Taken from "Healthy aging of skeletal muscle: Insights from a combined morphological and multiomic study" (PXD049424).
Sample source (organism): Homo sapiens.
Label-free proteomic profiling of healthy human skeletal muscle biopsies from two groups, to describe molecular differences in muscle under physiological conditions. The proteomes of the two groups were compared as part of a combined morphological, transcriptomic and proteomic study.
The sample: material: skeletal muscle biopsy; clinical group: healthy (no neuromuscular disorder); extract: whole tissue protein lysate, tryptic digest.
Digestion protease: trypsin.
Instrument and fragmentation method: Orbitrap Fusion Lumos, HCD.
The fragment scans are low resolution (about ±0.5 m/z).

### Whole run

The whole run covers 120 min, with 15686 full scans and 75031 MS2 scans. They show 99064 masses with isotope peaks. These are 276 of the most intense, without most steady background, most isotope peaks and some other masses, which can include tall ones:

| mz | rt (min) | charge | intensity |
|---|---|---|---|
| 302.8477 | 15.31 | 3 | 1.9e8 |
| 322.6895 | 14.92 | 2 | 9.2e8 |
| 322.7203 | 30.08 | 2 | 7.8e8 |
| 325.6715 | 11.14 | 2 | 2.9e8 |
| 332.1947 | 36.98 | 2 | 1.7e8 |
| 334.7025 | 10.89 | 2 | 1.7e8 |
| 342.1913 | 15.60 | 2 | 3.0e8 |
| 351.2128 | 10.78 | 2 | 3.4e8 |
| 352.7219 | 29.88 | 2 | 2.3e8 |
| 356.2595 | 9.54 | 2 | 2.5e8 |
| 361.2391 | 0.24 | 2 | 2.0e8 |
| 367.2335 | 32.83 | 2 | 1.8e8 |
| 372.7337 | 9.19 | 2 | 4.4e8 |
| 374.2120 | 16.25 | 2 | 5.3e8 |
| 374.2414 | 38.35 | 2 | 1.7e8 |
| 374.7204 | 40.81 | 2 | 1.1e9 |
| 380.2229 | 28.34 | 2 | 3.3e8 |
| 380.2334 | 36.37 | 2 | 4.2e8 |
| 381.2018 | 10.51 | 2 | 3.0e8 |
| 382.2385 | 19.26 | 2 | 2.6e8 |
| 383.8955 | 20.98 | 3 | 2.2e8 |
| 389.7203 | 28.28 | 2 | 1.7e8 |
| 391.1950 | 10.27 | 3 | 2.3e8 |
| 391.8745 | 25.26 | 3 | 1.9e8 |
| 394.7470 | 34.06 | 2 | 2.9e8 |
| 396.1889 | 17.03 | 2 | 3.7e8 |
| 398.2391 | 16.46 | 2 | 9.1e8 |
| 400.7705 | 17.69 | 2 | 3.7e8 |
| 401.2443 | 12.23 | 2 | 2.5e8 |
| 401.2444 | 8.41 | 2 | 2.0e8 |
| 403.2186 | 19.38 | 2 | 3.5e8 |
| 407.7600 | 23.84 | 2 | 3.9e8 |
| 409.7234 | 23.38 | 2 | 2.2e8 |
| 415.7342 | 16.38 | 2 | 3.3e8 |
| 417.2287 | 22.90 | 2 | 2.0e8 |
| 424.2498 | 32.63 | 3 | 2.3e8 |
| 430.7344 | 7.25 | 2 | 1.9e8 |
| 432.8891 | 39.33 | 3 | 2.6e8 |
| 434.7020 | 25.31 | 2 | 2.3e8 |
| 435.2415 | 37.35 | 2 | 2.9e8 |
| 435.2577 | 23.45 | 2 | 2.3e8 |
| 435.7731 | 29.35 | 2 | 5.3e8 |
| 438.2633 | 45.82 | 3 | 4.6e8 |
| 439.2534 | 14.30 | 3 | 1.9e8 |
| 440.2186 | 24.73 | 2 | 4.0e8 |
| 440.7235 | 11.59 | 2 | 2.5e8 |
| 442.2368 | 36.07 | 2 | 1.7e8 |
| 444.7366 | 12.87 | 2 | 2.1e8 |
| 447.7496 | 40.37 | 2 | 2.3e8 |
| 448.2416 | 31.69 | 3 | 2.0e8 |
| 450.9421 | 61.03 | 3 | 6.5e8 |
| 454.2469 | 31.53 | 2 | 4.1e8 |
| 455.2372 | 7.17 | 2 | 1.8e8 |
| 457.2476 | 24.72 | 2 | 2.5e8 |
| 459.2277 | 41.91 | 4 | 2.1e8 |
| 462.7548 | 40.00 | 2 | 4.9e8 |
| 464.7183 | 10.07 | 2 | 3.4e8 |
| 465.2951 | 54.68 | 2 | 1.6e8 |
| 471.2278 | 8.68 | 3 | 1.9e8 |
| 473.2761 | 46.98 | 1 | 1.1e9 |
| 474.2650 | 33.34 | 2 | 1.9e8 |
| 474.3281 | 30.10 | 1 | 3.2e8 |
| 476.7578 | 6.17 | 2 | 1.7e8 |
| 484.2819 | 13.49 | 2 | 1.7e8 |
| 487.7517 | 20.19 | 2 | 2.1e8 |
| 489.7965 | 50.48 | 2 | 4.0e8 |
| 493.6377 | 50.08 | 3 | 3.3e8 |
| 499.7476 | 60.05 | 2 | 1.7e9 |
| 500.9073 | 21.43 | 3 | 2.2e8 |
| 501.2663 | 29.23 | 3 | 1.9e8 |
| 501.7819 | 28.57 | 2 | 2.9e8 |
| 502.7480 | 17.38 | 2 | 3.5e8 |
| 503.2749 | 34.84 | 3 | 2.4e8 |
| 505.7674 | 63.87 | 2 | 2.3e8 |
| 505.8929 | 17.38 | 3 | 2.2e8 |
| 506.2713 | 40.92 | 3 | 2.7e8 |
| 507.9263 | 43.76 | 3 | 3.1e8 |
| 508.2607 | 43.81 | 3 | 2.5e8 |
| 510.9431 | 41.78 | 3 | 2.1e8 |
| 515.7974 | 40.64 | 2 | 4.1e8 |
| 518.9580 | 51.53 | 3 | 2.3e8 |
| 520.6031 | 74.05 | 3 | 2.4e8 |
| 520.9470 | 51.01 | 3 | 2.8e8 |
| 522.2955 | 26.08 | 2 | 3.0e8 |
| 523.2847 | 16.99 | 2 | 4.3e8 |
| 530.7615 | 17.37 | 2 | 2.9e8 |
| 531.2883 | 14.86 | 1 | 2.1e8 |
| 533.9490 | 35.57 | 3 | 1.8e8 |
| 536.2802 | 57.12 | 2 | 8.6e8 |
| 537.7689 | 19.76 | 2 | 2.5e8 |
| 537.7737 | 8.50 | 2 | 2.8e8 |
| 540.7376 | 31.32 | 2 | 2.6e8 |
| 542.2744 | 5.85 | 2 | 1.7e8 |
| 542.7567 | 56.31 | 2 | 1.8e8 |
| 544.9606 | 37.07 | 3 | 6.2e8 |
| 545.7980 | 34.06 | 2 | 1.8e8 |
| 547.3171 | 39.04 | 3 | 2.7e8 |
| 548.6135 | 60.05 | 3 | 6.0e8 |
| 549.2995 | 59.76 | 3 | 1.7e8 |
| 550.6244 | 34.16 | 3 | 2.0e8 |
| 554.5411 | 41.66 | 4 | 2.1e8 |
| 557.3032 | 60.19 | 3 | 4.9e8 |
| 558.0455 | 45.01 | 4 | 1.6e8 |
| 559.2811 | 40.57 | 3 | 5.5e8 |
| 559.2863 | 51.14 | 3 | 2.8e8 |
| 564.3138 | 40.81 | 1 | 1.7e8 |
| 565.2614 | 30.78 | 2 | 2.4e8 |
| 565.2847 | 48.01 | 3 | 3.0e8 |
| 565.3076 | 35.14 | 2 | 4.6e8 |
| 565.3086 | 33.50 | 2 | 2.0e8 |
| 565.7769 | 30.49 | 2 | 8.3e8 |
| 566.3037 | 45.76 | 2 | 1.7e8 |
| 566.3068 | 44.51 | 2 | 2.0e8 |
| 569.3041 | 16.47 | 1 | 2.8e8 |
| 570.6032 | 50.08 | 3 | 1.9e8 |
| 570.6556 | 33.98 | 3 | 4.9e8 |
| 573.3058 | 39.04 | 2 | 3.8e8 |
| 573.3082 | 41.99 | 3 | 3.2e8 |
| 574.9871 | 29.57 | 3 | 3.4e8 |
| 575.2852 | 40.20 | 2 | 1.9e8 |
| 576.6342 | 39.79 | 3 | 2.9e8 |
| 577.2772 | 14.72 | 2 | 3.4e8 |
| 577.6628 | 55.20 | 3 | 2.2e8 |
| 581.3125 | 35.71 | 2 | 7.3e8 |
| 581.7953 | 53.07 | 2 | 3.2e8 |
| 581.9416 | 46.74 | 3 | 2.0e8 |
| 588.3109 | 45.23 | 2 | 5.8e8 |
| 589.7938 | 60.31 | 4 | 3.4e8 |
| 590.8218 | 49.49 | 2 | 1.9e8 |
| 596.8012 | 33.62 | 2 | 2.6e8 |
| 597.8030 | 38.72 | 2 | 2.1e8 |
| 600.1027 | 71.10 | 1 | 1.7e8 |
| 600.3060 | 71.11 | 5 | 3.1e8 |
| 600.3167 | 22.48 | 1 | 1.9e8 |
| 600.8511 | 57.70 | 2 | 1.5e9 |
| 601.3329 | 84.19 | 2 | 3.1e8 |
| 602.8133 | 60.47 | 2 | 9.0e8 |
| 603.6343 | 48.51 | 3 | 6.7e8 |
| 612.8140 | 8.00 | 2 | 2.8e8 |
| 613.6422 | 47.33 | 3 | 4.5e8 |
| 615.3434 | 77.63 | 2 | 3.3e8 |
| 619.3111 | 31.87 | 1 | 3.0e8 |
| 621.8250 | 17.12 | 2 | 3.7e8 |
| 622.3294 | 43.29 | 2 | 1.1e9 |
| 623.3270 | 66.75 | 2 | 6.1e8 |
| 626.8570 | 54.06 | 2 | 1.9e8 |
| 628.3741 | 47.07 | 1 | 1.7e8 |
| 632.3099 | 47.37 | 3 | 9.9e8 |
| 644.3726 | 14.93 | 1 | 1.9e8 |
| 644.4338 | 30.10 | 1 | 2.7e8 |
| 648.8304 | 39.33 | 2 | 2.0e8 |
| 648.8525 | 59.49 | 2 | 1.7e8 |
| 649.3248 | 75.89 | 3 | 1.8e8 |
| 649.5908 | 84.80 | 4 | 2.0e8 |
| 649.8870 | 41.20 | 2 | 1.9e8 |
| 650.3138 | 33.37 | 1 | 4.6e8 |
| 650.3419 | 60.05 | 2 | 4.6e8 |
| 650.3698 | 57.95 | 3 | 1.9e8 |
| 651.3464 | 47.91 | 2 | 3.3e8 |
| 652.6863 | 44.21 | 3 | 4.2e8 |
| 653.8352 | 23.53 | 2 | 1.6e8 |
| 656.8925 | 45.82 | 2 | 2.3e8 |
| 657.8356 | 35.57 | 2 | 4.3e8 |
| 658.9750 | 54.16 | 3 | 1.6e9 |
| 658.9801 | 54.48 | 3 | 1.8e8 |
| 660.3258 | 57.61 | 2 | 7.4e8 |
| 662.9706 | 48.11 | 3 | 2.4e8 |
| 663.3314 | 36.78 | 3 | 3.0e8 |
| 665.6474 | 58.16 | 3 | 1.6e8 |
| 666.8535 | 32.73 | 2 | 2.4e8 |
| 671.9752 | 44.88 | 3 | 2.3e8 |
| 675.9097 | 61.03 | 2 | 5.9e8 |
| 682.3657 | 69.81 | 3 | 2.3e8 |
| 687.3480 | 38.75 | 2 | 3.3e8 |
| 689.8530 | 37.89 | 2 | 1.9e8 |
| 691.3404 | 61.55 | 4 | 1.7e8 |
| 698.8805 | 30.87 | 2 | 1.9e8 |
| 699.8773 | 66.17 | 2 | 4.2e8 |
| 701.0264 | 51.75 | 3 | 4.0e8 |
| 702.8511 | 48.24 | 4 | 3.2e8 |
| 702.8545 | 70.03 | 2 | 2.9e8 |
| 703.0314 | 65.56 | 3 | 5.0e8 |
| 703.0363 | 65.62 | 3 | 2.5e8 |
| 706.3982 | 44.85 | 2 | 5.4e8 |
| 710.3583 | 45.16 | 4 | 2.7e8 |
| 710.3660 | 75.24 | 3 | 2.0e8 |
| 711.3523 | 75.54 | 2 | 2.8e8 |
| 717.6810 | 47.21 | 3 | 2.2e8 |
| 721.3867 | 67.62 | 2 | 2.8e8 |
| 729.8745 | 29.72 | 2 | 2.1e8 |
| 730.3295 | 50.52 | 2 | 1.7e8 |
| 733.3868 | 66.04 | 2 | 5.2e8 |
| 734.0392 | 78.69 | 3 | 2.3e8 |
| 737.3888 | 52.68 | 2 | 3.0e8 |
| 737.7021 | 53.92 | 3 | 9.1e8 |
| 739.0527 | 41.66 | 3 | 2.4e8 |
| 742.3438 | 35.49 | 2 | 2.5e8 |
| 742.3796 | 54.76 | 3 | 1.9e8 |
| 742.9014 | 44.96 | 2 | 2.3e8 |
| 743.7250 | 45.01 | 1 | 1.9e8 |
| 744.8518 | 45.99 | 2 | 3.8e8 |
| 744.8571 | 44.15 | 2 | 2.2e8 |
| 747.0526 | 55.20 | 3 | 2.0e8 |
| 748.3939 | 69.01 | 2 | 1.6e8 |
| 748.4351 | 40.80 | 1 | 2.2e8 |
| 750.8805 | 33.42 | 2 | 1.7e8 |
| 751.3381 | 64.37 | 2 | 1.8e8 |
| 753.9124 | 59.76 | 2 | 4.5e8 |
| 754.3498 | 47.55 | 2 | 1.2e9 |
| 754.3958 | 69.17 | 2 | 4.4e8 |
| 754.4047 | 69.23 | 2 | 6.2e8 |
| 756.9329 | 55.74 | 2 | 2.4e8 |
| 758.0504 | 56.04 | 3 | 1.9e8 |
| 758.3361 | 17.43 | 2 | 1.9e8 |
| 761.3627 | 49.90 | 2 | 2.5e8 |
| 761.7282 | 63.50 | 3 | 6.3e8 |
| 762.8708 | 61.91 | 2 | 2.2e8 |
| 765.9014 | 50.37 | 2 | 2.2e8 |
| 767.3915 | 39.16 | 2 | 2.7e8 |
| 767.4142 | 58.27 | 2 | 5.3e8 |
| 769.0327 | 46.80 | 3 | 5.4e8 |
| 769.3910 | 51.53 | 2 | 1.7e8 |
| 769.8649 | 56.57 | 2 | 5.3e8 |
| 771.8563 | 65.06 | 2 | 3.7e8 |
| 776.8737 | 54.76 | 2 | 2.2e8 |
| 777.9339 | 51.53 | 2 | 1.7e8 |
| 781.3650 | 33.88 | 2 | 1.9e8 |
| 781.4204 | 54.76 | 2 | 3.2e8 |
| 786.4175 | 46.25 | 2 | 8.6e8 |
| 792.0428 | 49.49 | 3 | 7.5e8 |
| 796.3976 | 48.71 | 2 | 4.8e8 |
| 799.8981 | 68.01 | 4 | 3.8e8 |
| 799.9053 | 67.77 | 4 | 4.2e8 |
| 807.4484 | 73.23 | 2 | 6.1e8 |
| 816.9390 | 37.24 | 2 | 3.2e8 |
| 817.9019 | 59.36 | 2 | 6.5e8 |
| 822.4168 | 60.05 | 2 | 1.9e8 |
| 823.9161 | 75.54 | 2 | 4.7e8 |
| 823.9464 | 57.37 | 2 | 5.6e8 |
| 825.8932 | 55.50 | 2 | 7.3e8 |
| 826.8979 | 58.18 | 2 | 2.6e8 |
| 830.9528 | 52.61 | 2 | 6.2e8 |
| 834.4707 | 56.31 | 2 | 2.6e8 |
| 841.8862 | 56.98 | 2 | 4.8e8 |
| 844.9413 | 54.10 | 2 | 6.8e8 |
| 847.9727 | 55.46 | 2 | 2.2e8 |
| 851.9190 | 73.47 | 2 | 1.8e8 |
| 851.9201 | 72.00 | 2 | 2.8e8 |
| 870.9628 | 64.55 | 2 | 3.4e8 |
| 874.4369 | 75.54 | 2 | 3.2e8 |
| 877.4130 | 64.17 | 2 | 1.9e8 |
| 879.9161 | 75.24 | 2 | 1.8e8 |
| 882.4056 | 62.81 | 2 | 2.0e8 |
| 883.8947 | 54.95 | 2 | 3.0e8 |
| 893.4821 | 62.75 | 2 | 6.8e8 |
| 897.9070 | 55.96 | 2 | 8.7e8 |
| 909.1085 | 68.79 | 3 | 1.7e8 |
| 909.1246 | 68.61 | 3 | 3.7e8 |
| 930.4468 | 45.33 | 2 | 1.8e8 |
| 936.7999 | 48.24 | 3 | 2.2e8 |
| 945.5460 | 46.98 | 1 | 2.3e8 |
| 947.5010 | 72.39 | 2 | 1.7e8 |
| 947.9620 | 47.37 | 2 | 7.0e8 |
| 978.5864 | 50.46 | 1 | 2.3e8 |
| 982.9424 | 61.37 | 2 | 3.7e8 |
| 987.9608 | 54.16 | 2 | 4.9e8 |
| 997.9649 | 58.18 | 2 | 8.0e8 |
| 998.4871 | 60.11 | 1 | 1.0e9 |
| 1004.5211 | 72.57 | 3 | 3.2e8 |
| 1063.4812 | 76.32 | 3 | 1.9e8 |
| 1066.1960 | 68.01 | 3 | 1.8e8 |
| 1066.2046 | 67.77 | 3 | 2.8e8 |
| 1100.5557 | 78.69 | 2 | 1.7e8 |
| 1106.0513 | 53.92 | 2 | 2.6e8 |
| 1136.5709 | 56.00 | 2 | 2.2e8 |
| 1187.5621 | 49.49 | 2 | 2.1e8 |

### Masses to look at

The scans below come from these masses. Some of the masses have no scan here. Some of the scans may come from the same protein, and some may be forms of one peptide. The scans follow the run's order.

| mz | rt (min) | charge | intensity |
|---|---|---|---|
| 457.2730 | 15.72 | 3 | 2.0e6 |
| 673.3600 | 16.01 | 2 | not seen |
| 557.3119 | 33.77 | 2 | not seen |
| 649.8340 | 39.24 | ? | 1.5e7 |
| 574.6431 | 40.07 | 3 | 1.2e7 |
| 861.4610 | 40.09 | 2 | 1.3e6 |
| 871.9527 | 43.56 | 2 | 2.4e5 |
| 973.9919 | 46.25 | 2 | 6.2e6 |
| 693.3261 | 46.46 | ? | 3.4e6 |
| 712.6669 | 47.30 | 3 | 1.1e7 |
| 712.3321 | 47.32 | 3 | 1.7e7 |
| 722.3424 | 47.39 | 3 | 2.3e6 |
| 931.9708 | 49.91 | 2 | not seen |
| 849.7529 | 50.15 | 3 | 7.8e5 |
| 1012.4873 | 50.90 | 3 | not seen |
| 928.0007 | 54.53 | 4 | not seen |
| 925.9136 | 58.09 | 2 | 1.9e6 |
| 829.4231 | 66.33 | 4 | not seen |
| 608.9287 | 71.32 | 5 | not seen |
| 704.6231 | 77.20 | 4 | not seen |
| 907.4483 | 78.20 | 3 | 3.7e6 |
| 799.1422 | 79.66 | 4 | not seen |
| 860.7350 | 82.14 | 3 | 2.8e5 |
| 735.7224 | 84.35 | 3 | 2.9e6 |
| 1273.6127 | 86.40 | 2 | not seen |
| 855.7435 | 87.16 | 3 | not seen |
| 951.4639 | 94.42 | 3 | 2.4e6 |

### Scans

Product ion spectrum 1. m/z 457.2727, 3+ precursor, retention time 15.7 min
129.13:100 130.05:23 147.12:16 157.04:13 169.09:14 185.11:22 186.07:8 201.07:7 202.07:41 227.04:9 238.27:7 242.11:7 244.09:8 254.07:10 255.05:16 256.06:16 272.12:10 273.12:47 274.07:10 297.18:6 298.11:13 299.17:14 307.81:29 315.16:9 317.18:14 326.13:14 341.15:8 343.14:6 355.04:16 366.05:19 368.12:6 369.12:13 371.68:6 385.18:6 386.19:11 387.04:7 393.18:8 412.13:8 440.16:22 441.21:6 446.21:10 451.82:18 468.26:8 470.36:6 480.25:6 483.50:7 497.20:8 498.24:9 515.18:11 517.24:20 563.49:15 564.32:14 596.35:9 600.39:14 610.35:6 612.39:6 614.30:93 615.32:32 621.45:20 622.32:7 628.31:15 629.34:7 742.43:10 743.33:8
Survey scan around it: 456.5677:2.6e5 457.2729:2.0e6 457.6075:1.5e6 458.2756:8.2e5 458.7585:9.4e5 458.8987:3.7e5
Fragment matches:
129.13 → y1-H2O
614.30 → y6
273.12 → a3
202.07 → b4²⁺
615.32 → y6 iso1
307.81 → y6²⁺
621.45 → y12²⁺
517.24 → y5
147.12 → y1
628.31 → b6
317.18 → y3
515.18 → b5
742.43 → y7
446.21 → y4
227.04 → b2-NH3
315.16 → b6²⁺
498.24 → b5-NH3
244.09 → b2
497.20 → b5-H2O
242.11 → y2-H2O
629.34 → b6 iso1
610.35 → b6-H2O
385.18 → b4-NH3
371.68 → y7²⁺
Candidate: KDGTLLKPAEGIK - very strong, 99%

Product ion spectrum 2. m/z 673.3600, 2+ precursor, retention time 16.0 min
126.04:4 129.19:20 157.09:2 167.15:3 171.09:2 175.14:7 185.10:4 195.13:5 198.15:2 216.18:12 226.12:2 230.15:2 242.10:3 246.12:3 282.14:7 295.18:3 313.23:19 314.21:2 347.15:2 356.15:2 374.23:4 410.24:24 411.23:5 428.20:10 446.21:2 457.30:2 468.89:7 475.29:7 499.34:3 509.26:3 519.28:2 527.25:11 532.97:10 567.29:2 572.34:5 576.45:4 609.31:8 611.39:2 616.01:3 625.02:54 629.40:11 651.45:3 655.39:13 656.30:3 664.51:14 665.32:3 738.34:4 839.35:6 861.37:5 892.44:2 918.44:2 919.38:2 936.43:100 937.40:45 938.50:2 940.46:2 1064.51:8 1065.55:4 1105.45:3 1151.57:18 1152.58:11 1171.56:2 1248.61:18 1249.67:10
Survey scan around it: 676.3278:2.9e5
Fragment matches:
936.43 → y8
625.02 → y11²⁺
937.40 → y8 iso1
410.24 → b4
1151.57 → y10
1248.61 → y11
664.51 → prec-H2O²⁺
1152.58 → y10 iso1
428.20 → y4-H2O
1249.67 → y11 iso1
532.97 → y9²⁺
609.31 → y5
1064.51 → y9
175.14 → y1
282.14 → b3
468.89 → y8²⁺
839.35 → y7
195.13 → b2
411.23 → b4 iso1
1065.55 → y9 iso1
576.45 → y10²⁺
738.34 → y6
167.15 → a2
246.12 → y2
918.44 → y8-H2O
347.15 → y3
446.21 → y4
157.09 → y1-H2O
1171.56 → b11
Candidate: PPSKPTEYVTAR - very strong, 99%

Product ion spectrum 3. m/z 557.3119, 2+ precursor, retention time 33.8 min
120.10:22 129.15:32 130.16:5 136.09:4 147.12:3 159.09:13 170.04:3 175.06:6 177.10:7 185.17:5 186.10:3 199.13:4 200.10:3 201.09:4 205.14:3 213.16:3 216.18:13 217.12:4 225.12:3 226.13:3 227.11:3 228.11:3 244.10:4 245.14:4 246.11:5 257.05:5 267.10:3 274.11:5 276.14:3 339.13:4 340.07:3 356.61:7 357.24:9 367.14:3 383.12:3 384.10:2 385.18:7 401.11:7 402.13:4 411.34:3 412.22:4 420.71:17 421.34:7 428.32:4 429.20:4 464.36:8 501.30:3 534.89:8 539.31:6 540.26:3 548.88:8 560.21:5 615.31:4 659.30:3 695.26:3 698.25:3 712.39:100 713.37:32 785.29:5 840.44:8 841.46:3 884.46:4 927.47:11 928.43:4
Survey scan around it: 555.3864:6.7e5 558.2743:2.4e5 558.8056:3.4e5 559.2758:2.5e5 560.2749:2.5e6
Fragment matches:
712.39 → y6
713.37 → y6 iso1
420.71 → y7²⁺
927.47 → y8
840.44 → y7
175.06 → y1
274.11 → b2
246.11 → a2
615.31 → y5
928.43 → y8 iso1
501.30 → y4
841.46 → y7 iso1
Candidate: WSKPNVNLR - very strong, 99%

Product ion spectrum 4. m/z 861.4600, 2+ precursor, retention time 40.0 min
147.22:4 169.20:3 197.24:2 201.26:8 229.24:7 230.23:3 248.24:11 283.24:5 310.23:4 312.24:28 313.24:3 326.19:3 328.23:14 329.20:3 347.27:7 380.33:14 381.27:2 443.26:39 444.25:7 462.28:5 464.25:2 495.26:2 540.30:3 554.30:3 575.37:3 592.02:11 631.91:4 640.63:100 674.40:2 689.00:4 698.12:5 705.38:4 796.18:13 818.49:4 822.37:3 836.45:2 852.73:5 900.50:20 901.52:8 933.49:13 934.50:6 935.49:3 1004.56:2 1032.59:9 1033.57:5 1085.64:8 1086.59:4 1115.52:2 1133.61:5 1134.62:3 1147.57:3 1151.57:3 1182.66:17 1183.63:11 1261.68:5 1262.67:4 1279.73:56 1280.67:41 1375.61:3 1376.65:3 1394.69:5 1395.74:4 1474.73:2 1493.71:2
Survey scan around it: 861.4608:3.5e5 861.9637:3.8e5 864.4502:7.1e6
Fragment matches:
640.63 → y12²⁺
1279.73 → y12
1280.67 → y12 iso1
443.26 → b4
900.50 → y8
1182.66 → y11
328.23 → b3
796.18 → y15²⁺
248.24 → y2
592.02 → y11²⁺
1183.63 → y11 iso1
1085.64 → y10
201.26 → a2
347.27 → y3
229.24 → b2
1261.68 → y12-H2O
462.28 → y4
698.12 → y13²⁺
1394.69 → y13
147.22 → y1
310.23 → b3-H2O
1086.59 → y10 iso1
1395.74 → y13 iso1
575.37 → y5
540.30 → b5
822.37 → b8
1375.61 → b13
1147.57 → b11
1376.65 → b13 iso1
1474.73 → b14
674.40 → y6
Candidate: MPVDPPGKPEVIDVTK - very strong, 99%

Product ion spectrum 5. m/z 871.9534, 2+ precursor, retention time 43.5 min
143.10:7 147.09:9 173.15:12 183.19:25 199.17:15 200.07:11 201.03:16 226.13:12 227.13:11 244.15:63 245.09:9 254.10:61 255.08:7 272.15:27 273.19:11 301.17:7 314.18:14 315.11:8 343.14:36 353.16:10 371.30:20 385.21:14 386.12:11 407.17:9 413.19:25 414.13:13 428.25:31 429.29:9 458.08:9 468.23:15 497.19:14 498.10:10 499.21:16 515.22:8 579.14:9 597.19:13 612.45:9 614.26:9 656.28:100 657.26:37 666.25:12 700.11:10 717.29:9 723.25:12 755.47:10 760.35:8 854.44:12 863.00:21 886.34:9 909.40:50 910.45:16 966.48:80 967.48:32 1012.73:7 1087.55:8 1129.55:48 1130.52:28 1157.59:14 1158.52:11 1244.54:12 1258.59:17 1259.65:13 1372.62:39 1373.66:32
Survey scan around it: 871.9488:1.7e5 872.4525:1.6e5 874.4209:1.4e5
Fragment matches:
656.28 → y6
966.48 → y10
244.15 → y2 or a3
254.10 → b3-H2O
909.40 → y9
1129.55 → y11
1372.62 → y13
657.26 → y6 iso1
343.14 → y3
967.48 → y10 iso1
1373.66 → y13 iso1
1130.52 → y11 iso1
272.15 → b3
183.19 → b2-H2O
863.00 → prec-H2O²⁺
371.30 → b4
1258.59 → y12
910.45 → y9 iso1
201.03 → b2
468.23 → b5-NH3
1259.65 → y12 iso1
597.19 → b6-NH3
226.13 → y2-H2O
173.15 → a2
353.16 → b4-H2O
755.47 → y7
614.26 → b6
458.08 → y4
407.17 → y8²⁺
147.09 → y1
1087.55 → b11
760.35 → b7-NH3
Candidate: VTAVNEYGPGVPTDVPK - very strong, 99%

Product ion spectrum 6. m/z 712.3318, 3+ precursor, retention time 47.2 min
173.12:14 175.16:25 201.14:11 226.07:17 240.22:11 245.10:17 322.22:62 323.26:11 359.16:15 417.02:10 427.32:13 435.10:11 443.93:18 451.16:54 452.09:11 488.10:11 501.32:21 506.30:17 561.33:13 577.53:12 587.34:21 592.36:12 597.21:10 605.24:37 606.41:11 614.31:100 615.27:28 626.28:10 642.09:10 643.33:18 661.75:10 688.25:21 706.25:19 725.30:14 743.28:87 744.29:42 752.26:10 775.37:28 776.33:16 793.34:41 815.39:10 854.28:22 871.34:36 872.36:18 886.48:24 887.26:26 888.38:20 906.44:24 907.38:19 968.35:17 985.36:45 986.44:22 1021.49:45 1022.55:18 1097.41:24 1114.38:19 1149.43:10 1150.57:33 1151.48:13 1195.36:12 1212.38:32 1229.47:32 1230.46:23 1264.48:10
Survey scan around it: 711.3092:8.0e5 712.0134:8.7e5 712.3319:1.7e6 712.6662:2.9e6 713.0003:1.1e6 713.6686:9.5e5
Fragment matches:
614.31 → y4
743.28 → y5
322.22 → y2
451.16 → y3
1021.49 → b9
985.36 → y7
744.29 → y5 iso1
793.34 → b7
605.24 → b5
871.34 → y6
1150.57 → b10
1229.47 → y9
775.37 → b7-H2O
175.16 → y1
906.44 → b8
1097.41 → y8-NH3
1230.46 → y9 iso1
854.28 → y6-NH3
986.44 → y7 iso1
587.34 → b5-H2O
1114.38 → y8
872.36 → y6 iso1
1022.55 → b9 iso1
506.30 → b4
968.35 → y7-NH3
226.07 → y3²⁺
725.30 → y5-H2O
1151.48 → b10 iso1
488.10 → b4-H2O
606.41 → b5 iso1
452.09 → y3 iso1
815.39 → y13²⁺
597.21 → y4-NH3
752.26 → b13-H2O²⁺
1264.48 → b11
Candidate: KEFTVTSLDENQEYEFR - strong, 90%

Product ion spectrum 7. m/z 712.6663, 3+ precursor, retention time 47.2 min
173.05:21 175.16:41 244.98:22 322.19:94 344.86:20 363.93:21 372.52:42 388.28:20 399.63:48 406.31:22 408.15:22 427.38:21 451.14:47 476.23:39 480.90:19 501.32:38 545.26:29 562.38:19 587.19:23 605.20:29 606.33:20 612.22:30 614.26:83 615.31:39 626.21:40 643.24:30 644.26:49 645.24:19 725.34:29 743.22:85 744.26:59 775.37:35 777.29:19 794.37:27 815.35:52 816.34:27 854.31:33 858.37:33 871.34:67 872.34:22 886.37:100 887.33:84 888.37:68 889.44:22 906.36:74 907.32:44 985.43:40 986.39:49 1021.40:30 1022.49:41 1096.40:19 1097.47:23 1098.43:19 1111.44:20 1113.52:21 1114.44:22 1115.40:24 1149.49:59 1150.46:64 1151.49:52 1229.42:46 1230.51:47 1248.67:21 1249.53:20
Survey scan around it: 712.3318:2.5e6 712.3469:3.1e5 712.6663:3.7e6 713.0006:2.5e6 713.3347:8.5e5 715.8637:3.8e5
Fragment matches:
322.19 → y2
743.22 → y5
614.26 → y4
906.36 → b8
871.34 → y6
1150.46 → b10
815.35 → y13²⁺
1151.49 → b10 iso1
451.14 → y3
1229.42 → y9
175.16 → y1
985.43 → y7
775.37 → b7-H2O
1021.40 → b9
605.20 → b5
725.34 → y5-H2O
587.19 → b5-H2O
1114.44 → y8
872.34 → y6 iso1
1096.40 → y8-H2O
Candidate: KEFTVTSLDENQEYEFR isolated at M+1 - very weak, 25%; else KEFTVTSLDEN(+0.98)QEYEFR - very weak, 15%; else KEFTVTSLDENQ(+0.98)EYEFR - very weak, 5%

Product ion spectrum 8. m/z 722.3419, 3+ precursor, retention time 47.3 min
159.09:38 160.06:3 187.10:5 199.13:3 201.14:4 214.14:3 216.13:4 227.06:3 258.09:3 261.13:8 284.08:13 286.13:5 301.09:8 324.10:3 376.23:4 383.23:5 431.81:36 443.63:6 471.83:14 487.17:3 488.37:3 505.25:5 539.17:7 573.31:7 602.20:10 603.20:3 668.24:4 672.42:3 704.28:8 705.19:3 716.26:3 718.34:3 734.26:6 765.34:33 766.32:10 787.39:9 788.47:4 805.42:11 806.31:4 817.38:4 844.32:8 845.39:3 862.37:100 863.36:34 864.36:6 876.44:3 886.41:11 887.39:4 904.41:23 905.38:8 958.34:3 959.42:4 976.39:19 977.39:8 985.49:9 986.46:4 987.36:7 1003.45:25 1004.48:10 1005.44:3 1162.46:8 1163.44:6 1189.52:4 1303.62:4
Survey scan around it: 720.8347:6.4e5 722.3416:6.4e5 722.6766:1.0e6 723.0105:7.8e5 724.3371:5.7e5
Fragment matches:
862.37 → y8
159.09 → immonium W
431.81 → y8²⁺
863.36 → y8 iso1
765.34 → y7
1003.45 → b9
904.41 → b8
976.39 → y9
886.41 → b8-H2O or b15-H2O²⁺
805.42 → b7
1004.48 → b9 iso1
766.32 → y7 iso1
787.39 → b7-H2O
985.49 → b9-H2O
905.38 → b8 iso1
261.13 → y3
1162.46 → y10
844.32 → y8-H2O
704.28 → b6
977.39 → y9 iso1
539.17 → y5
573.31 → b5
1163.44 → y10 iso1
383.23 → y7²⁺
1303.62 → b11
788.47 → b7-H2O iso1
376.23 → y4
959.42 → y9-NH3
806.31 → b7 iso1
668.24 → y6
1189.52 → b10
876.44 → a8
705.19 → b6 iso1
Candidate: VSKEEMTVVWNPPEYDGGK - strong, 90%

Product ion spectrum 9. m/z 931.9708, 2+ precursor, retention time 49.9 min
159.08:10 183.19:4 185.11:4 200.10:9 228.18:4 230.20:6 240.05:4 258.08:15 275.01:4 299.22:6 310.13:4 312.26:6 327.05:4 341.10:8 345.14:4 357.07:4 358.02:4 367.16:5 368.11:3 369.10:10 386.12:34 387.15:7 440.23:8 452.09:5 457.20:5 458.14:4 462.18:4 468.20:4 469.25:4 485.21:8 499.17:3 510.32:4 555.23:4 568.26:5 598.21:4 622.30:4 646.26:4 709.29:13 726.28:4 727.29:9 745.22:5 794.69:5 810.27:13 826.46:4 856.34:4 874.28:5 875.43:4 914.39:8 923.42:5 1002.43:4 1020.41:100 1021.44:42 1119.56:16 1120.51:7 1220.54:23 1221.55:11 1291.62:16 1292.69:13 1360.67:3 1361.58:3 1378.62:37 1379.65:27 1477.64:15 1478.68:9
Fragment matches:
1020.41 → y9
1021.44 → y9 iso1
1378.62 → y13
386.12 → b3
1379.65 → y13 iso1
1220.54 → y11
1119.56 → y10
1291.62 → y12
1477.64 → y14
258.08 → b2
810.27 → y7
709.29 → y6
1292.69 → y12 iso1
1221.55 → y11 iso1
369.10 → b3-NH3
1478.68 → y14 iso1
727.29 → b7-NH3
485.21 → b4
387.15 → b3 iso1
1120.51 → y10 iso1
230.20 → a2
457.20 → a4
646.26 → y12²⁺
622.30 → y5
1002.43 → y9-H2O
357.07 → y3-H2O
726.28 → b7-H2O
555.23 → b5-NH3
826.46 → b8-NH3
468.20 → b4-NH3
462.18 → y4
240.05 → b2-H2O
1360.67 → y13-H2O
1361.58 → y13-NH3
Candidate: WAQVSATVPITSC(+57.02)SVEK - very strong, 99%

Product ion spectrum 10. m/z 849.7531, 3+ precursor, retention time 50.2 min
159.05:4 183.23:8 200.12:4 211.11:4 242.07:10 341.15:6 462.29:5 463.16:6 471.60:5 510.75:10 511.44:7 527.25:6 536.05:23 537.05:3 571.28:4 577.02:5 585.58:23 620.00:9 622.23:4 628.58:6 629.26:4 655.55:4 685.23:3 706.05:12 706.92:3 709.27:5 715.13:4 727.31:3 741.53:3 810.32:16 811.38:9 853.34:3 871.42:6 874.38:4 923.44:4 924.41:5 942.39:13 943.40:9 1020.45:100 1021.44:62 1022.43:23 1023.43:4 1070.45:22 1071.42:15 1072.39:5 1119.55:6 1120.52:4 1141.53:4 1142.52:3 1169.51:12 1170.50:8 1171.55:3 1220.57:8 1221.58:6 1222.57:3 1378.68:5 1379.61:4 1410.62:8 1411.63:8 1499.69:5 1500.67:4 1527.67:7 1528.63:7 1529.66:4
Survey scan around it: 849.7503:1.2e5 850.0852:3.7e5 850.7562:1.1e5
Compared with scan 9, the neutral mass is about 684.31 Da heavier. The peaks in common include scan 9's y5, y6, y7, y9, y10, y11 and y13. Shifted by that mass: that scan's b2 to 942.39 (b8 here), b3 to 1070.45 (b9 here), b4 to 1169.51 (b10 here).
Fragment matches:
1020.45 → y9
1021.44 → y9 iso1
536.05 → b9²⁺
585.58 → b10²⁺
1070.45 → b9
810.32 → y7
1071.42 → b9 iso1
942.39 → b8
706.05 → b13-H2O²⁺
1169.51 → b10
510.75 → y9²⁺
620.00 → b11-H2O²⁺
811.38 → y7 iso1
943.40 → b8 iso1
1410.62 → b13-H2O
1170.50 → b10 iso1
1411.63 → b13-H2O iso1
1220.57 → y11
1528.63 → b14 iso1
1527.67 → b14
871.42 → b7
1221.58 → y11 iso1
1119.55 → y10
1378.68 → y13
471.60 → b8²⁺
709.27 → y6
924.41 → b8-H2O
923.44 → y8
1379.61 → y13 iso1
1141.53 → a10
629.26 → b11²⁺
622.23 → y5
159.05 → immonium W
1120.52 → y10 iso1
571.28 → b5
853.34 → b7-H2O
685.23 → b6
Candidate: ETSRPNWAQVSATVPITSC(+57.02)SVEK - very strong, 99%

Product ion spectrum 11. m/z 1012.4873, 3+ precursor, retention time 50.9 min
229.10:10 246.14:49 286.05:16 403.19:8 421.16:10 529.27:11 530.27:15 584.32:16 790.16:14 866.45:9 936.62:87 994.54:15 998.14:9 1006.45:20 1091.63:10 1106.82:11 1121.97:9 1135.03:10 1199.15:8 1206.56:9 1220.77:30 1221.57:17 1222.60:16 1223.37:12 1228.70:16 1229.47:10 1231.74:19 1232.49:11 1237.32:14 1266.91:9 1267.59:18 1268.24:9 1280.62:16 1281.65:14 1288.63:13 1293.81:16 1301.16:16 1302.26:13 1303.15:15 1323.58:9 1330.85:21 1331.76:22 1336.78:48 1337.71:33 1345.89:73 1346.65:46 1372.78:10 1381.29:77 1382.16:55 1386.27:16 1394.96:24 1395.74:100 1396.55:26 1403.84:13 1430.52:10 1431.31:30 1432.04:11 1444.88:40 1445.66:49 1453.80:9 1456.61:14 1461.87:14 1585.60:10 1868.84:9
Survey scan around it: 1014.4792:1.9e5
Fragment matches:
1345.89 → b22²⁺
246.14 → y2
1444.88 → b24²⁺
1220.77 → b20²⁺
1394.96 → b23²⁺ or y23-H2O²⁺
1006.45 → prec-H2O³⁺
1293.81 → y21²⁺
286.05 → b3
584.32 → y9²⁺
1386.27 → b23-H2O²⁺
994.54 → y8-NH3
1237.32 → y20²⁺
790.16 → y13²⁺
1456.61 → b12
1403.84 → y23²⁺
421.16 → a4
229.10 → b2
Candidate: IDGYITSYREEEQPADRWTEYSVVK isolated at M+1 - strong, 90%

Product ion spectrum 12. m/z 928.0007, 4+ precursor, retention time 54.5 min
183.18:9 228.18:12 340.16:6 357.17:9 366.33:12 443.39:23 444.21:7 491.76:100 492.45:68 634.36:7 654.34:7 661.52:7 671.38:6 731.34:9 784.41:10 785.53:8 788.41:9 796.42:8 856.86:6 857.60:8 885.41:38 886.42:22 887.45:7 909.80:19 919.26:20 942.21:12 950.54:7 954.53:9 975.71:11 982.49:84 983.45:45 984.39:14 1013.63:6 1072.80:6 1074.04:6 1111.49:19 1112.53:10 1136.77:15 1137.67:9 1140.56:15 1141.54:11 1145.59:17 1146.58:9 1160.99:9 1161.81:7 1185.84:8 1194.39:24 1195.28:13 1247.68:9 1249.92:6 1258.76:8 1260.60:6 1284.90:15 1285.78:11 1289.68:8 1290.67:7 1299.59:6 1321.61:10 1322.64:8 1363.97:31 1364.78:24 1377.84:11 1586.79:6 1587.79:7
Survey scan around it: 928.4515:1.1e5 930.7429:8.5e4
Fragment matches:
491.76 → y9²⁺
982.49 → y9
983.45 → y9 iso1
885.41 → y8
1363.97 → b26²⁺
1194.39 → b23²⁺
443.39 → y8²⁺
886.42 → y8 iso1
1111.49 → y10
909.80 → b26³⁺
1284.90 → y24²⁺
1136.77 → b22²⁺
1140.56 → b11
942.21 → b27³⁺
366.33 → y6²⁺
228.18 → b2
975.71 → y28³⁺
1141.54 → b11 iso1
1377.84 → y26²⁺
1112.53 → y10 iso1
1321.61 → y12
784.41 → b7
954.53 → b9
788.41 → y7
1160.99 → y33³⁺
731.34 → y6
796.42 → b23³⁺
1322.64 → y12 iso1
661.52 → y12²⁺
654.34 → b6-NH3
634.36 → y5
671.38 → b6
856.86 → y24³⁺
1586.79 → b31²⁺
1072.80 → b21²⁺
Candidate: VKAENEIGIGEPSLPSRPVVAKDPIEPPGPPTNFR isolated at M+1 - weak, 40%

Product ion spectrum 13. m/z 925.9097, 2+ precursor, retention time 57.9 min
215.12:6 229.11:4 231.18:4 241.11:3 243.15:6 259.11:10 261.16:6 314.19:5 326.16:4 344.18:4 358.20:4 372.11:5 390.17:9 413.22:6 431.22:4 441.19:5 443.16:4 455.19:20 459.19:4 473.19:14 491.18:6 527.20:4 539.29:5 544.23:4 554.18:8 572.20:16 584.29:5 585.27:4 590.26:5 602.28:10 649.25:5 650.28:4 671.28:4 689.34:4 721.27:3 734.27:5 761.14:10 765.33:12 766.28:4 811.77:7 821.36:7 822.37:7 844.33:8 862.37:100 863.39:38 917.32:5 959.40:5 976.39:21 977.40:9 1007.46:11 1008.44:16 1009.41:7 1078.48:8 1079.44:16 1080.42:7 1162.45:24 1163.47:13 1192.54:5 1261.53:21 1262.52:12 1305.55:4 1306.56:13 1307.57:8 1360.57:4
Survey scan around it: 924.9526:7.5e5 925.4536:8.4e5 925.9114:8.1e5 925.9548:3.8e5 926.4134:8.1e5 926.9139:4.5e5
Against scan 8, the neutral mass is about 314.20 Da lighter. The peaks in common include that scan's y3, y5, y7, y8, y9 and y10. Shifted by that mass: scan 8's b5 to 259.11 (b2 here), b6 to 390.17 (b3 here), b7 to 491.18 (b4 here), b8 to 590.26 (b5 here), b9 to 689.34 (b6 here).
Fragment matches:
862.37 → y8
863.39 → y8 iso1
1162.45 → y10
1261.53 → y11
976.39 → y9
572.20 → b5-H2O
473.19 → b4-H2O
1163.47 → y10 iso1
765.33 → y7
1262.52 → y11 iso1
259.11 → b2
390.17 → b3
977.40 → y9 iso1
844.33 → y8-H2O
491.18 → b4
243.15 → y3-H2O
261.16 → y3
372.11 → b3-H2O
959.40 → y9-NH3
590.26 → b5
539.29 → y5
1360.57 → y12
671.28 → b6-H2O
231.18 → a2
689.34 → b6
358.20 → y4-H2O
766.28 → y7 iso1
241.11 → b2-H2O
Candidate: EEMTVVWNPPEYDGGK - strong, 90%

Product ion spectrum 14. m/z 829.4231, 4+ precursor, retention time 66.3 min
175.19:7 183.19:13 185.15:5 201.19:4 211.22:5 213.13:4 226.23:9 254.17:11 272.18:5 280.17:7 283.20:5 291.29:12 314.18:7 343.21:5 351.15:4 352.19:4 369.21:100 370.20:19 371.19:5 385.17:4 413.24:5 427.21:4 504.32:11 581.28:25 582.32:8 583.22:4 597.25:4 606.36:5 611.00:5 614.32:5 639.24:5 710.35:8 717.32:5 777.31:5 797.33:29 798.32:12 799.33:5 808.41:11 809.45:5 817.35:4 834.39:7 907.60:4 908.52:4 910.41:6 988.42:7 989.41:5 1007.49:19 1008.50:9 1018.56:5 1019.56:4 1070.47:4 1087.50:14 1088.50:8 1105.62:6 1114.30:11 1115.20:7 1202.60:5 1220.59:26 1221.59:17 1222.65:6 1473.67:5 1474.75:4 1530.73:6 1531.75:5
Fragment matches: nothing assigned
Candidate: no confident match

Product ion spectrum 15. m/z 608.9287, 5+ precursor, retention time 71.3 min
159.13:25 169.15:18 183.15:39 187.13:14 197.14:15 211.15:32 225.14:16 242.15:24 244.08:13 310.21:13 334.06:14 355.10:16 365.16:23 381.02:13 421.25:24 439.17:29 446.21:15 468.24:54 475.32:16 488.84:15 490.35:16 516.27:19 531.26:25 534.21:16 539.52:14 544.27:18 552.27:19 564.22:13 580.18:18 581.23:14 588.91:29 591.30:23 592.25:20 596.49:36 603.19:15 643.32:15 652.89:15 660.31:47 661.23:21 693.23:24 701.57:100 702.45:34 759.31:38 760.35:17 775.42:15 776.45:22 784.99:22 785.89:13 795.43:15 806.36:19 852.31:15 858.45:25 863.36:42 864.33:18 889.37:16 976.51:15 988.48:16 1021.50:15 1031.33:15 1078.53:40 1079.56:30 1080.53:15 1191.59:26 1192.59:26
Fragment matches:
701.57 → y12²⁺
660.31 → y5
1078.53 → y9
759.31 → y6
596.49 → y10²⁺
1079.56 → y9 iso1
439.17 → b4
588.91 → b11²⁺
1191.59 → y10
858.45 → y7
531.26 → y4
159.13 → immonium W
591.30 → b6-H2O
784.99 → b15²⁺ or y15-H2O²⁺
661.23 → y5 iso1
552.27 → b5
760.35 → y6 iso1
225.14 → b2
795.43 → b7
197.14 → a2
643.32 → y5-NH3
1021.50 → y8
1031.33 → y19²⁺
852.31 → b8
652.89 → y11²⁺
310.21 → a3
244.08 → y2
Candidate: HSITLGWGKPVYDGGAPIIGYVVEMRPK - very strong, 99%

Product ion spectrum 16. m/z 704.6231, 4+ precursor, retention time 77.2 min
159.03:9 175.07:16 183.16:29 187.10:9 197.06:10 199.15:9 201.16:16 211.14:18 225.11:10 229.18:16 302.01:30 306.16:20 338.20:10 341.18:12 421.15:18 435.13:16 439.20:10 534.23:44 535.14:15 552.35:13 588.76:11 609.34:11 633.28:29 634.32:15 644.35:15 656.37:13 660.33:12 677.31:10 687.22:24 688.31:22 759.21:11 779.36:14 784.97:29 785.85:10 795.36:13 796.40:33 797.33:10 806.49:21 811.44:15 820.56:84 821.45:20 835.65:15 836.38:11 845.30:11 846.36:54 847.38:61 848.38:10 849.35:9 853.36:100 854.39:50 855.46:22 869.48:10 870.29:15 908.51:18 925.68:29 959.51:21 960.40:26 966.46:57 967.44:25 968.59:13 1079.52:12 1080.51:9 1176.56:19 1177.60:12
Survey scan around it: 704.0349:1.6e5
Against scan 15, this peptide measures about 225.14 Da lighter. The peaks in common include scan 15's b2, b4, b5 and b7. Moved by the same mass: that scan's y4 to 306.16 (y2 here), y5 to 435.13 (y3 here), y6 to 534.23 (y4 here), y7 to 633.28 (y5 here), y8 to 796.40 (y6 here).
Fragment matches:
853.36 → y7
820.56 → y15²⁺ or b16²⁺
966.46 → y8
854.39 → y7 iso1
534.23 → y4
796.40 → y6
633.28 → y5
784.97 → b15²⁺
925.68 → b18²⁺
967.44 → y8 iso1
306.16 → y2
1176.56 → y10 or b11
421.15 → b4-H2O
435.13 → y3
175.07 → y1
535.14 → y4 iso1
634.32 → y5 iso1
811.44 → b16-H2O²⁺ or y15-H2O²⁺
779.36 → y6-NH3
795.36 → b7
552.35 → b5
1079.52 → y9
836.38 → y7-NH3
588.76 → b11²⁺ or y10²⁺
609.34 → b6
197.06 → a2
338.20 → b3
797.33 → y6 iso1
225.11 → b2
439.20 → b4
159.03 → immonium W
1080.51 → y9 iso1
Candidate: HSITLGWGKPVYDGGAPIIGYVVEMR - very strong, 99%

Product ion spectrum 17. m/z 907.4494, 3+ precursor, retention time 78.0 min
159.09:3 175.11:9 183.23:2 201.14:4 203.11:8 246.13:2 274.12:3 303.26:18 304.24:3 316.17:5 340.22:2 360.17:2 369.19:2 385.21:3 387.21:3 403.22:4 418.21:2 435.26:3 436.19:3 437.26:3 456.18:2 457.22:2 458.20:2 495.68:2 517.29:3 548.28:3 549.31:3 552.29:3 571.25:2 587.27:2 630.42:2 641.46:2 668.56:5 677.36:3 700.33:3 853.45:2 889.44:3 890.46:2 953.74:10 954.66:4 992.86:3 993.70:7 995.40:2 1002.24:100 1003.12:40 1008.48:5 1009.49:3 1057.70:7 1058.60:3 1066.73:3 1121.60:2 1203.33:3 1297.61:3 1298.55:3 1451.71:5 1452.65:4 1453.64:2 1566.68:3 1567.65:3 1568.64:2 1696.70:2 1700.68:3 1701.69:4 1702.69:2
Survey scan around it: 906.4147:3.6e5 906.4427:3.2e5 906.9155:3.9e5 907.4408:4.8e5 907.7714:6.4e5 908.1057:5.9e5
Fragment matches:
1002.24 → y18²⁺
303.26 → y2
953.74 → y17²⁺
175.11 → y1
203.11 → b2
316.17 → b3
1008.48 → y8
1451.71 → y13
403.22 → b4
385.21 → b4-H2O
889.44 → y7-H2O
1566.68 → y14
1066.73 → y19²⁺
1009.49 → y8 iso1
1203.33 → y21²⁺
159.09 → immonium W
517.29 → y4
700.33 → b6-H2O
1567.65 → y14 iso1
630.42 → y5
418.21 → y3
571.25 → b5-H2O
1121.60 → y9
Candidate: AMLSWEPPLEDGGSEITNYIVDKR - very strong, 99%

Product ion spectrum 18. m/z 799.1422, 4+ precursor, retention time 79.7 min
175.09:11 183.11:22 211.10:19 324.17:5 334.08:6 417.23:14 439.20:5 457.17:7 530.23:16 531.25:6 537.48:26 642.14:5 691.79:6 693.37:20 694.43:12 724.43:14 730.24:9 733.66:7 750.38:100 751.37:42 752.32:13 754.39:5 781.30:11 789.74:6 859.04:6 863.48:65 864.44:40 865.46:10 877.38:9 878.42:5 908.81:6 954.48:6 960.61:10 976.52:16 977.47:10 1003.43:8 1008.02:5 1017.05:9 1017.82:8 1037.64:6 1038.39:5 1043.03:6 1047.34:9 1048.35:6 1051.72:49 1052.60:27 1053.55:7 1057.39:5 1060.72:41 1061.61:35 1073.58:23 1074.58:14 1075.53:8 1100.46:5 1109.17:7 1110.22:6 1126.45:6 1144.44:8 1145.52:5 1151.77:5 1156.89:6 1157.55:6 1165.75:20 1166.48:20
Fragment matches:
750.38 → y6
863.48 → y7
1051.72 → b19-H2O²⁺
751.37 → y6 iso1
1060.72 → b19²⁺
864.44 → y7 iso1
537.48 → y9²⁺
1073.58 → y9
693.37 → y5
1165.75 → b21²⁺
976.52 → y8
530.23 → y4
1074.58 → y9 iso1
417.23 → y3
694.43 → y5 iso1
175.09 → y1
977.47 → y8 iso1
1017.05 → b18²⁺
730.24 → b6
877.38 → b7
457.17 → b4
859.04 → b14²⁺
531.25 → y4 iso1
324.17 → b3-H2O
878.42 → b7 iso1
1008.02 → b18-H2O²⁺
Candidate: VNKDC(+57.02)IFVAWDRPDSDGGSPIIGYLIER isolated at M+1 - weak, 45%; else VN(+0.98)KDC(+57.02)IFVAWDRPDSDGGSPIIGYLIER - very weak, 5%

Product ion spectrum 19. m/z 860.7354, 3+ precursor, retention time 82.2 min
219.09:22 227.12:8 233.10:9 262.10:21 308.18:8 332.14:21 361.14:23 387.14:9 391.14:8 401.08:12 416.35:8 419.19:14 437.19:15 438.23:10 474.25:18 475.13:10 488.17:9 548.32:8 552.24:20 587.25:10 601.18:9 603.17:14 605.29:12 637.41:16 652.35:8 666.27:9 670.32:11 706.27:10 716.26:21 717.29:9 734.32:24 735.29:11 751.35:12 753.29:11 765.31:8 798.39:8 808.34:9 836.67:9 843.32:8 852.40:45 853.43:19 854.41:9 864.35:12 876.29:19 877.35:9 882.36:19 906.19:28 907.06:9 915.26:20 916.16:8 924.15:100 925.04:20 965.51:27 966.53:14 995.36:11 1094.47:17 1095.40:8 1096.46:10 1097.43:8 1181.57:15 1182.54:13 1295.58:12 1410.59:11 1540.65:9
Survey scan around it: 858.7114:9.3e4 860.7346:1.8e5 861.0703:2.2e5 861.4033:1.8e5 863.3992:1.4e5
Fragment matches:
924.15 → y17²⁺
852.40 → y7
965.51 → y8
734.32 → b6
361.14 → y3
219.09 → b2
262.10 → y2
332.14 → b3
716.26 → b6-H2O
853.43 → y7 iso1
474.25 → y4
1094.47 → y9
637.41 → y5
1181.57 → y10
419.19 → b4
966.53 → y8 iso1
1182.54 → y10 iso1
751.35 → y6
605.29 → b5
1295.58 → y12
401.08 → b4-H2O
735.29 → b6 iso1
1410.59 → y13
706.27 → a6 or y13²⁺
587.25 → b5-H2O
808.34 → b15²⁺
717.29 → b6-H2O iso1
391.14 → a4
1095.40 → y9 iso1
Candidate: AM(+15.99)LSWEPPLEDGGSEITNYIVDK - strong, 90%

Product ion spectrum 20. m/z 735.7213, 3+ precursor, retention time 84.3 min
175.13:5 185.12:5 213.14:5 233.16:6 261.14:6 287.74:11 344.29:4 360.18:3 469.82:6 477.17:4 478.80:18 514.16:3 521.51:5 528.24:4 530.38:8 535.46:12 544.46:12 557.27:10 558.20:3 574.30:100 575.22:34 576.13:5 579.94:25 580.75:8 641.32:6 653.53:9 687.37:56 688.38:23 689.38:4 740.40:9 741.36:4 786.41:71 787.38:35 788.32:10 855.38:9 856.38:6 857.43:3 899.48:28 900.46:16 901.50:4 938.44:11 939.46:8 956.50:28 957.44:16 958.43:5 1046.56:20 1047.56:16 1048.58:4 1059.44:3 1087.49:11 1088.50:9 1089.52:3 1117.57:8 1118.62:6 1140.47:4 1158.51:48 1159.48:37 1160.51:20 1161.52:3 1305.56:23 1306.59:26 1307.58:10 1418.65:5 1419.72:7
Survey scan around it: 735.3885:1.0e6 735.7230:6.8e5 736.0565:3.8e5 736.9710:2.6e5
Fragment matches:
574.30 → y5
786.41 → y7
687.37 → y6
1158.51 → b11
1159.48 → b11 iso1
787.38 → y7 iso1
575.22 → y5 iso1
899.48 → y8
956.50 → b9
579.94 → b11²⁺
688.38 → y6 iso1
1305.56 → b12
1046.56 → y9
478.80 → b9²⁺
900.46 → y8 iso1
957.44 → b9 iso1
1047.56 → y9 iso1
535.46 → b10-H2O²⁺
544.46 → b10²⁺
938.44 → b9-H2O
1087.49 → b10
287.74 → y5²⁺
557.27 → y5-NH3
740.40 → b7
1088.50 → b10 iso1
855.38 → b8
653.53 → b12²⁺
1117.57 → y10
641.32 → b6
1118.62 → y10 iso1
856.38 → b8 iso1
1418.65 → b13
175.13 → y1
528.24 → b5
741.36 → b7 iso1
477.17 → y4
1140.47 → b11-H2O
344.29 → y6²⁺
558.20 → y5-NH3 iso1
Candidate: KGQVDLVDTMAFLVIPNSTR isolated at M+1 - moderate, 70%

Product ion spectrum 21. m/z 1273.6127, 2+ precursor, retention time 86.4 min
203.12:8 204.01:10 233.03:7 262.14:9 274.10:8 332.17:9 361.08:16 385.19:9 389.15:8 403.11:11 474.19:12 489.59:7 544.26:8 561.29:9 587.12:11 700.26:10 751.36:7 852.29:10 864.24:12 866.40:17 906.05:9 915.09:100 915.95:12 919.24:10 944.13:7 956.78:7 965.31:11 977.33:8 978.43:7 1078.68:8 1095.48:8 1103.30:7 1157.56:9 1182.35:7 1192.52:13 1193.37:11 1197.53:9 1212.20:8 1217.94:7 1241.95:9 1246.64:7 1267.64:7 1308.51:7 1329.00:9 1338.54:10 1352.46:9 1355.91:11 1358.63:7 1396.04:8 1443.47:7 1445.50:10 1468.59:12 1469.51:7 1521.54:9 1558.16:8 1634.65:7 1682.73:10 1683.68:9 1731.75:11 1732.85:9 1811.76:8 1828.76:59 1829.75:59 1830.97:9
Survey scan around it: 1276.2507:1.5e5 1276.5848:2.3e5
Fragment matches:
915.09 → y17²⁺
1828.76 → y17
1829.75 → y17 iso1
866.40 → y16²⁺
361.08 → y3
474.19 → y4
403.11 → b4
1731.75 → y16
965.31 → y8
700.26 → b6-H2O
852.29 → y7
385.19 → b4-H2O
906.05 → y17-H2O²⁺
1521.54 → y14
561.29 → a5
262.14 → y2
1732.85 → y16 iso1
203.12 → b2
1811.76 → y17-NH3
1634.65 → y15
751.36 → y6
1308.51 → b12
Candidate: AMLSWEPPLED(-18.01)GGSEITNYIVDK - weak, 45%; else AMLSWEPPLE(-18.01)DGGSEITNYIVDK - very weak, 15%; else AMLSWEPPLEDGGS(-18.01)EITNYIVDK - very weak, 15%; else AMLSWEPPLEDGGSE(-18.01)ITNYIVDK - very weak, 10%
Localization is not certain.

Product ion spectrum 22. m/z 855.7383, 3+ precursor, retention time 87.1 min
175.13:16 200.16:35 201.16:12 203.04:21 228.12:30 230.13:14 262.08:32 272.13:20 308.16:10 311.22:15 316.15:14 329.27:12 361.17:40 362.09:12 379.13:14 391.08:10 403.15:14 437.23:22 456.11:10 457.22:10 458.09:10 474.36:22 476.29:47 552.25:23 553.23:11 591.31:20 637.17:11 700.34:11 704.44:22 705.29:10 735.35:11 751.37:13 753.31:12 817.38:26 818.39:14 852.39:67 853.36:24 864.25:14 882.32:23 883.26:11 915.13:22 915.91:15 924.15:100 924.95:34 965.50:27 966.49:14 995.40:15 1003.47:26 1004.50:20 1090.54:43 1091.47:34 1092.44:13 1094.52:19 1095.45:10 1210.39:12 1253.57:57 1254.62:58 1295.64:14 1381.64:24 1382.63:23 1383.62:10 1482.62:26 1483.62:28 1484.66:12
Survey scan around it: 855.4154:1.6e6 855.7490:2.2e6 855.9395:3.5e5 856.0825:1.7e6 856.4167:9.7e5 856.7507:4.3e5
Fragment matches:
924.15 → y17²⁺
852.39 → y7
361.17 → y3
262.08 → y2
965.50 → y8
853.36 → y7 iso1
474.36 → y4
203.04 → b2
591.31 → y10²⁺
1094.52 → y9
175.13 → a2
966.49 → y8 iso1
1295.64 → y12
316.15 → b3
403.15 → b4
751.37 → y6
362.09 → y3 iso1
700.34 → b6-H2O
457.22 → y4-NH3
1095.45 → y9 iso1
Candidate: AMLSWEPPLEDGGSEITNYIVDK isolated at M+1 - weak, 50%

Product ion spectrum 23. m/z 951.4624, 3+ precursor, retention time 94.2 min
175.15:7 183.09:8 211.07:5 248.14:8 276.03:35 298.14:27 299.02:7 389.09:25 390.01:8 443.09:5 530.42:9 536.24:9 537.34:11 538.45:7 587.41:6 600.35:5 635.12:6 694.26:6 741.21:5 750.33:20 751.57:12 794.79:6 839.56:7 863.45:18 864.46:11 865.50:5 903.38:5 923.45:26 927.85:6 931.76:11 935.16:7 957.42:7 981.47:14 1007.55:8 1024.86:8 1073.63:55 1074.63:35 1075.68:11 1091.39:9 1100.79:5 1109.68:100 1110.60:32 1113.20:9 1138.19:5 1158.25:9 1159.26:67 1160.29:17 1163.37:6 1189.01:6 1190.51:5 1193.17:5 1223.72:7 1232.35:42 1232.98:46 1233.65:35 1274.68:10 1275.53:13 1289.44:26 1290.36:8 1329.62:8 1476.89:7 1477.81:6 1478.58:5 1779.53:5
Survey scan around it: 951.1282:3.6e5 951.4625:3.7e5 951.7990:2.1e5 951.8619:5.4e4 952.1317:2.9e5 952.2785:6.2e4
Fragment matches: nothing assigned
Candidate: unidentified

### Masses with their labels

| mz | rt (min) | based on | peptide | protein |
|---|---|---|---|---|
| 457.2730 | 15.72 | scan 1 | KDGTLLKPAEGIK | TTN |
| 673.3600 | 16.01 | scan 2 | PPSKPTEYVTAR | TTN |
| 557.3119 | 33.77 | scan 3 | WSKPNVNLR | TTN |
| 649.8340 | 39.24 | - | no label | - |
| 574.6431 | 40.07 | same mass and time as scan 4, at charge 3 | MPVDPPGKPEVIDVTK | TTN |
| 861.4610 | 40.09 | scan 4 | MPVDPPGKPEVIDVTK | TTN |
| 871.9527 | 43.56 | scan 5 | VTAVNEYGPGVPTDVPK | TTN |
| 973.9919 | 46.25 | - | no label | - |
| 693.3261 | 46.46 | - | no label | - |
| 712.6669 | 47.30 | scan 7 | KEFTVTSLDENQEYEFR isolated at M+1 (only a guess) | TTN, if the peptide is right |
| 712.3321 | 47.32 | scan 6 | KEFTVTSLDENQEYEFR | TTN |
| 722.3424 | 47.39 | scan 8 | VSKEEMTVVWNPPEYDGGK | TTN |
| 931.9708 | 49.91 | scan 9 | WAQVSATVPITSC(+57.02)SVEK | TTN |
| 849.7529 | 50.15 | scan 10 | ETSRPNWAQVSATVPITSC(+57.02)SVEK | TTN |
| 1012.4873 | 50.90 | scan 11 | IDGYITSYREEEQPADRWTEYSVVK isolated at M+1 | TTN |
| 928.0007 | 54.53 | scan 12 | VKAENEIGIGEPSLPSRPVVAKDPIEPPGPPTNFR isolated at M+1 (only a guess) | TTN, if the peptide is right |
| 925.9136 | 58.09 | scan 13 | EEMTVVWNPPEYDGGK | TTN |
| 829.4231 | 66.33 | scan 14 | no label | - |
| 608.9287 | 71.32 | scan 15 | HSITLGWGKPVYDGGAPIIGYVVEMRPK | TTN |
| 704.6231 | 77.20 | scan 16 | HSITLGWGKPVYDGGAPIIGYVVEMR | TTN |
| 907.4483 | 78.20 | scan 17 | AMLSWEPPLEDGGSEITNYIVDKR | TTN |
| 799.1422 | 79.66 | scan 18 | VNKDC(+57.02)IFVAWDRPDSDGGSPIIGYLIER isolated at M+1 (only a guess) | TTN, if the peptide is right |
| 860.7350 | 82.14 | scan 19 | AM(+15.99)LSWEPPLEDGGSEITNYIVDK | TTN |
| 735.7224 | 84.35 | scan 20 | KGQVDLVDTMAFLVIPNSTR isolated at M+1 (uncertain) | TTN, if the peptide is right |
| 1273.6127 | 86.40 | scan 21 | AMLSWEPPLED(-18.01)GGSEITNYIVDK (site uncertain) | TTN |
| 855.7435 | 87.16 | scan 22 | AMLSWEPPLEDGGSEITNYIVDK isolated at M+1 (only a guess) | TTN, if the peptide is right |
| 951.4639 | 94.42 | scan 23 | no label | - |

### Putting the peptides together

- Scans 1, 2, 3, 4, 5, 6, 8, 9, 10, 11, 13, 15, 16, 17, 19 and 21: 15 peptides of Titin (TTN, Q8WZ42). These scans cover residues 19334-19352, 19438-19465, 19487-19503, 19699-19715, 19757-19781, 20103-20130, 20258-20270, 20332-20378 and 20654-20662 of its 34350 residues. Scans 7, 12, 18, 20 and 22 may belong here too.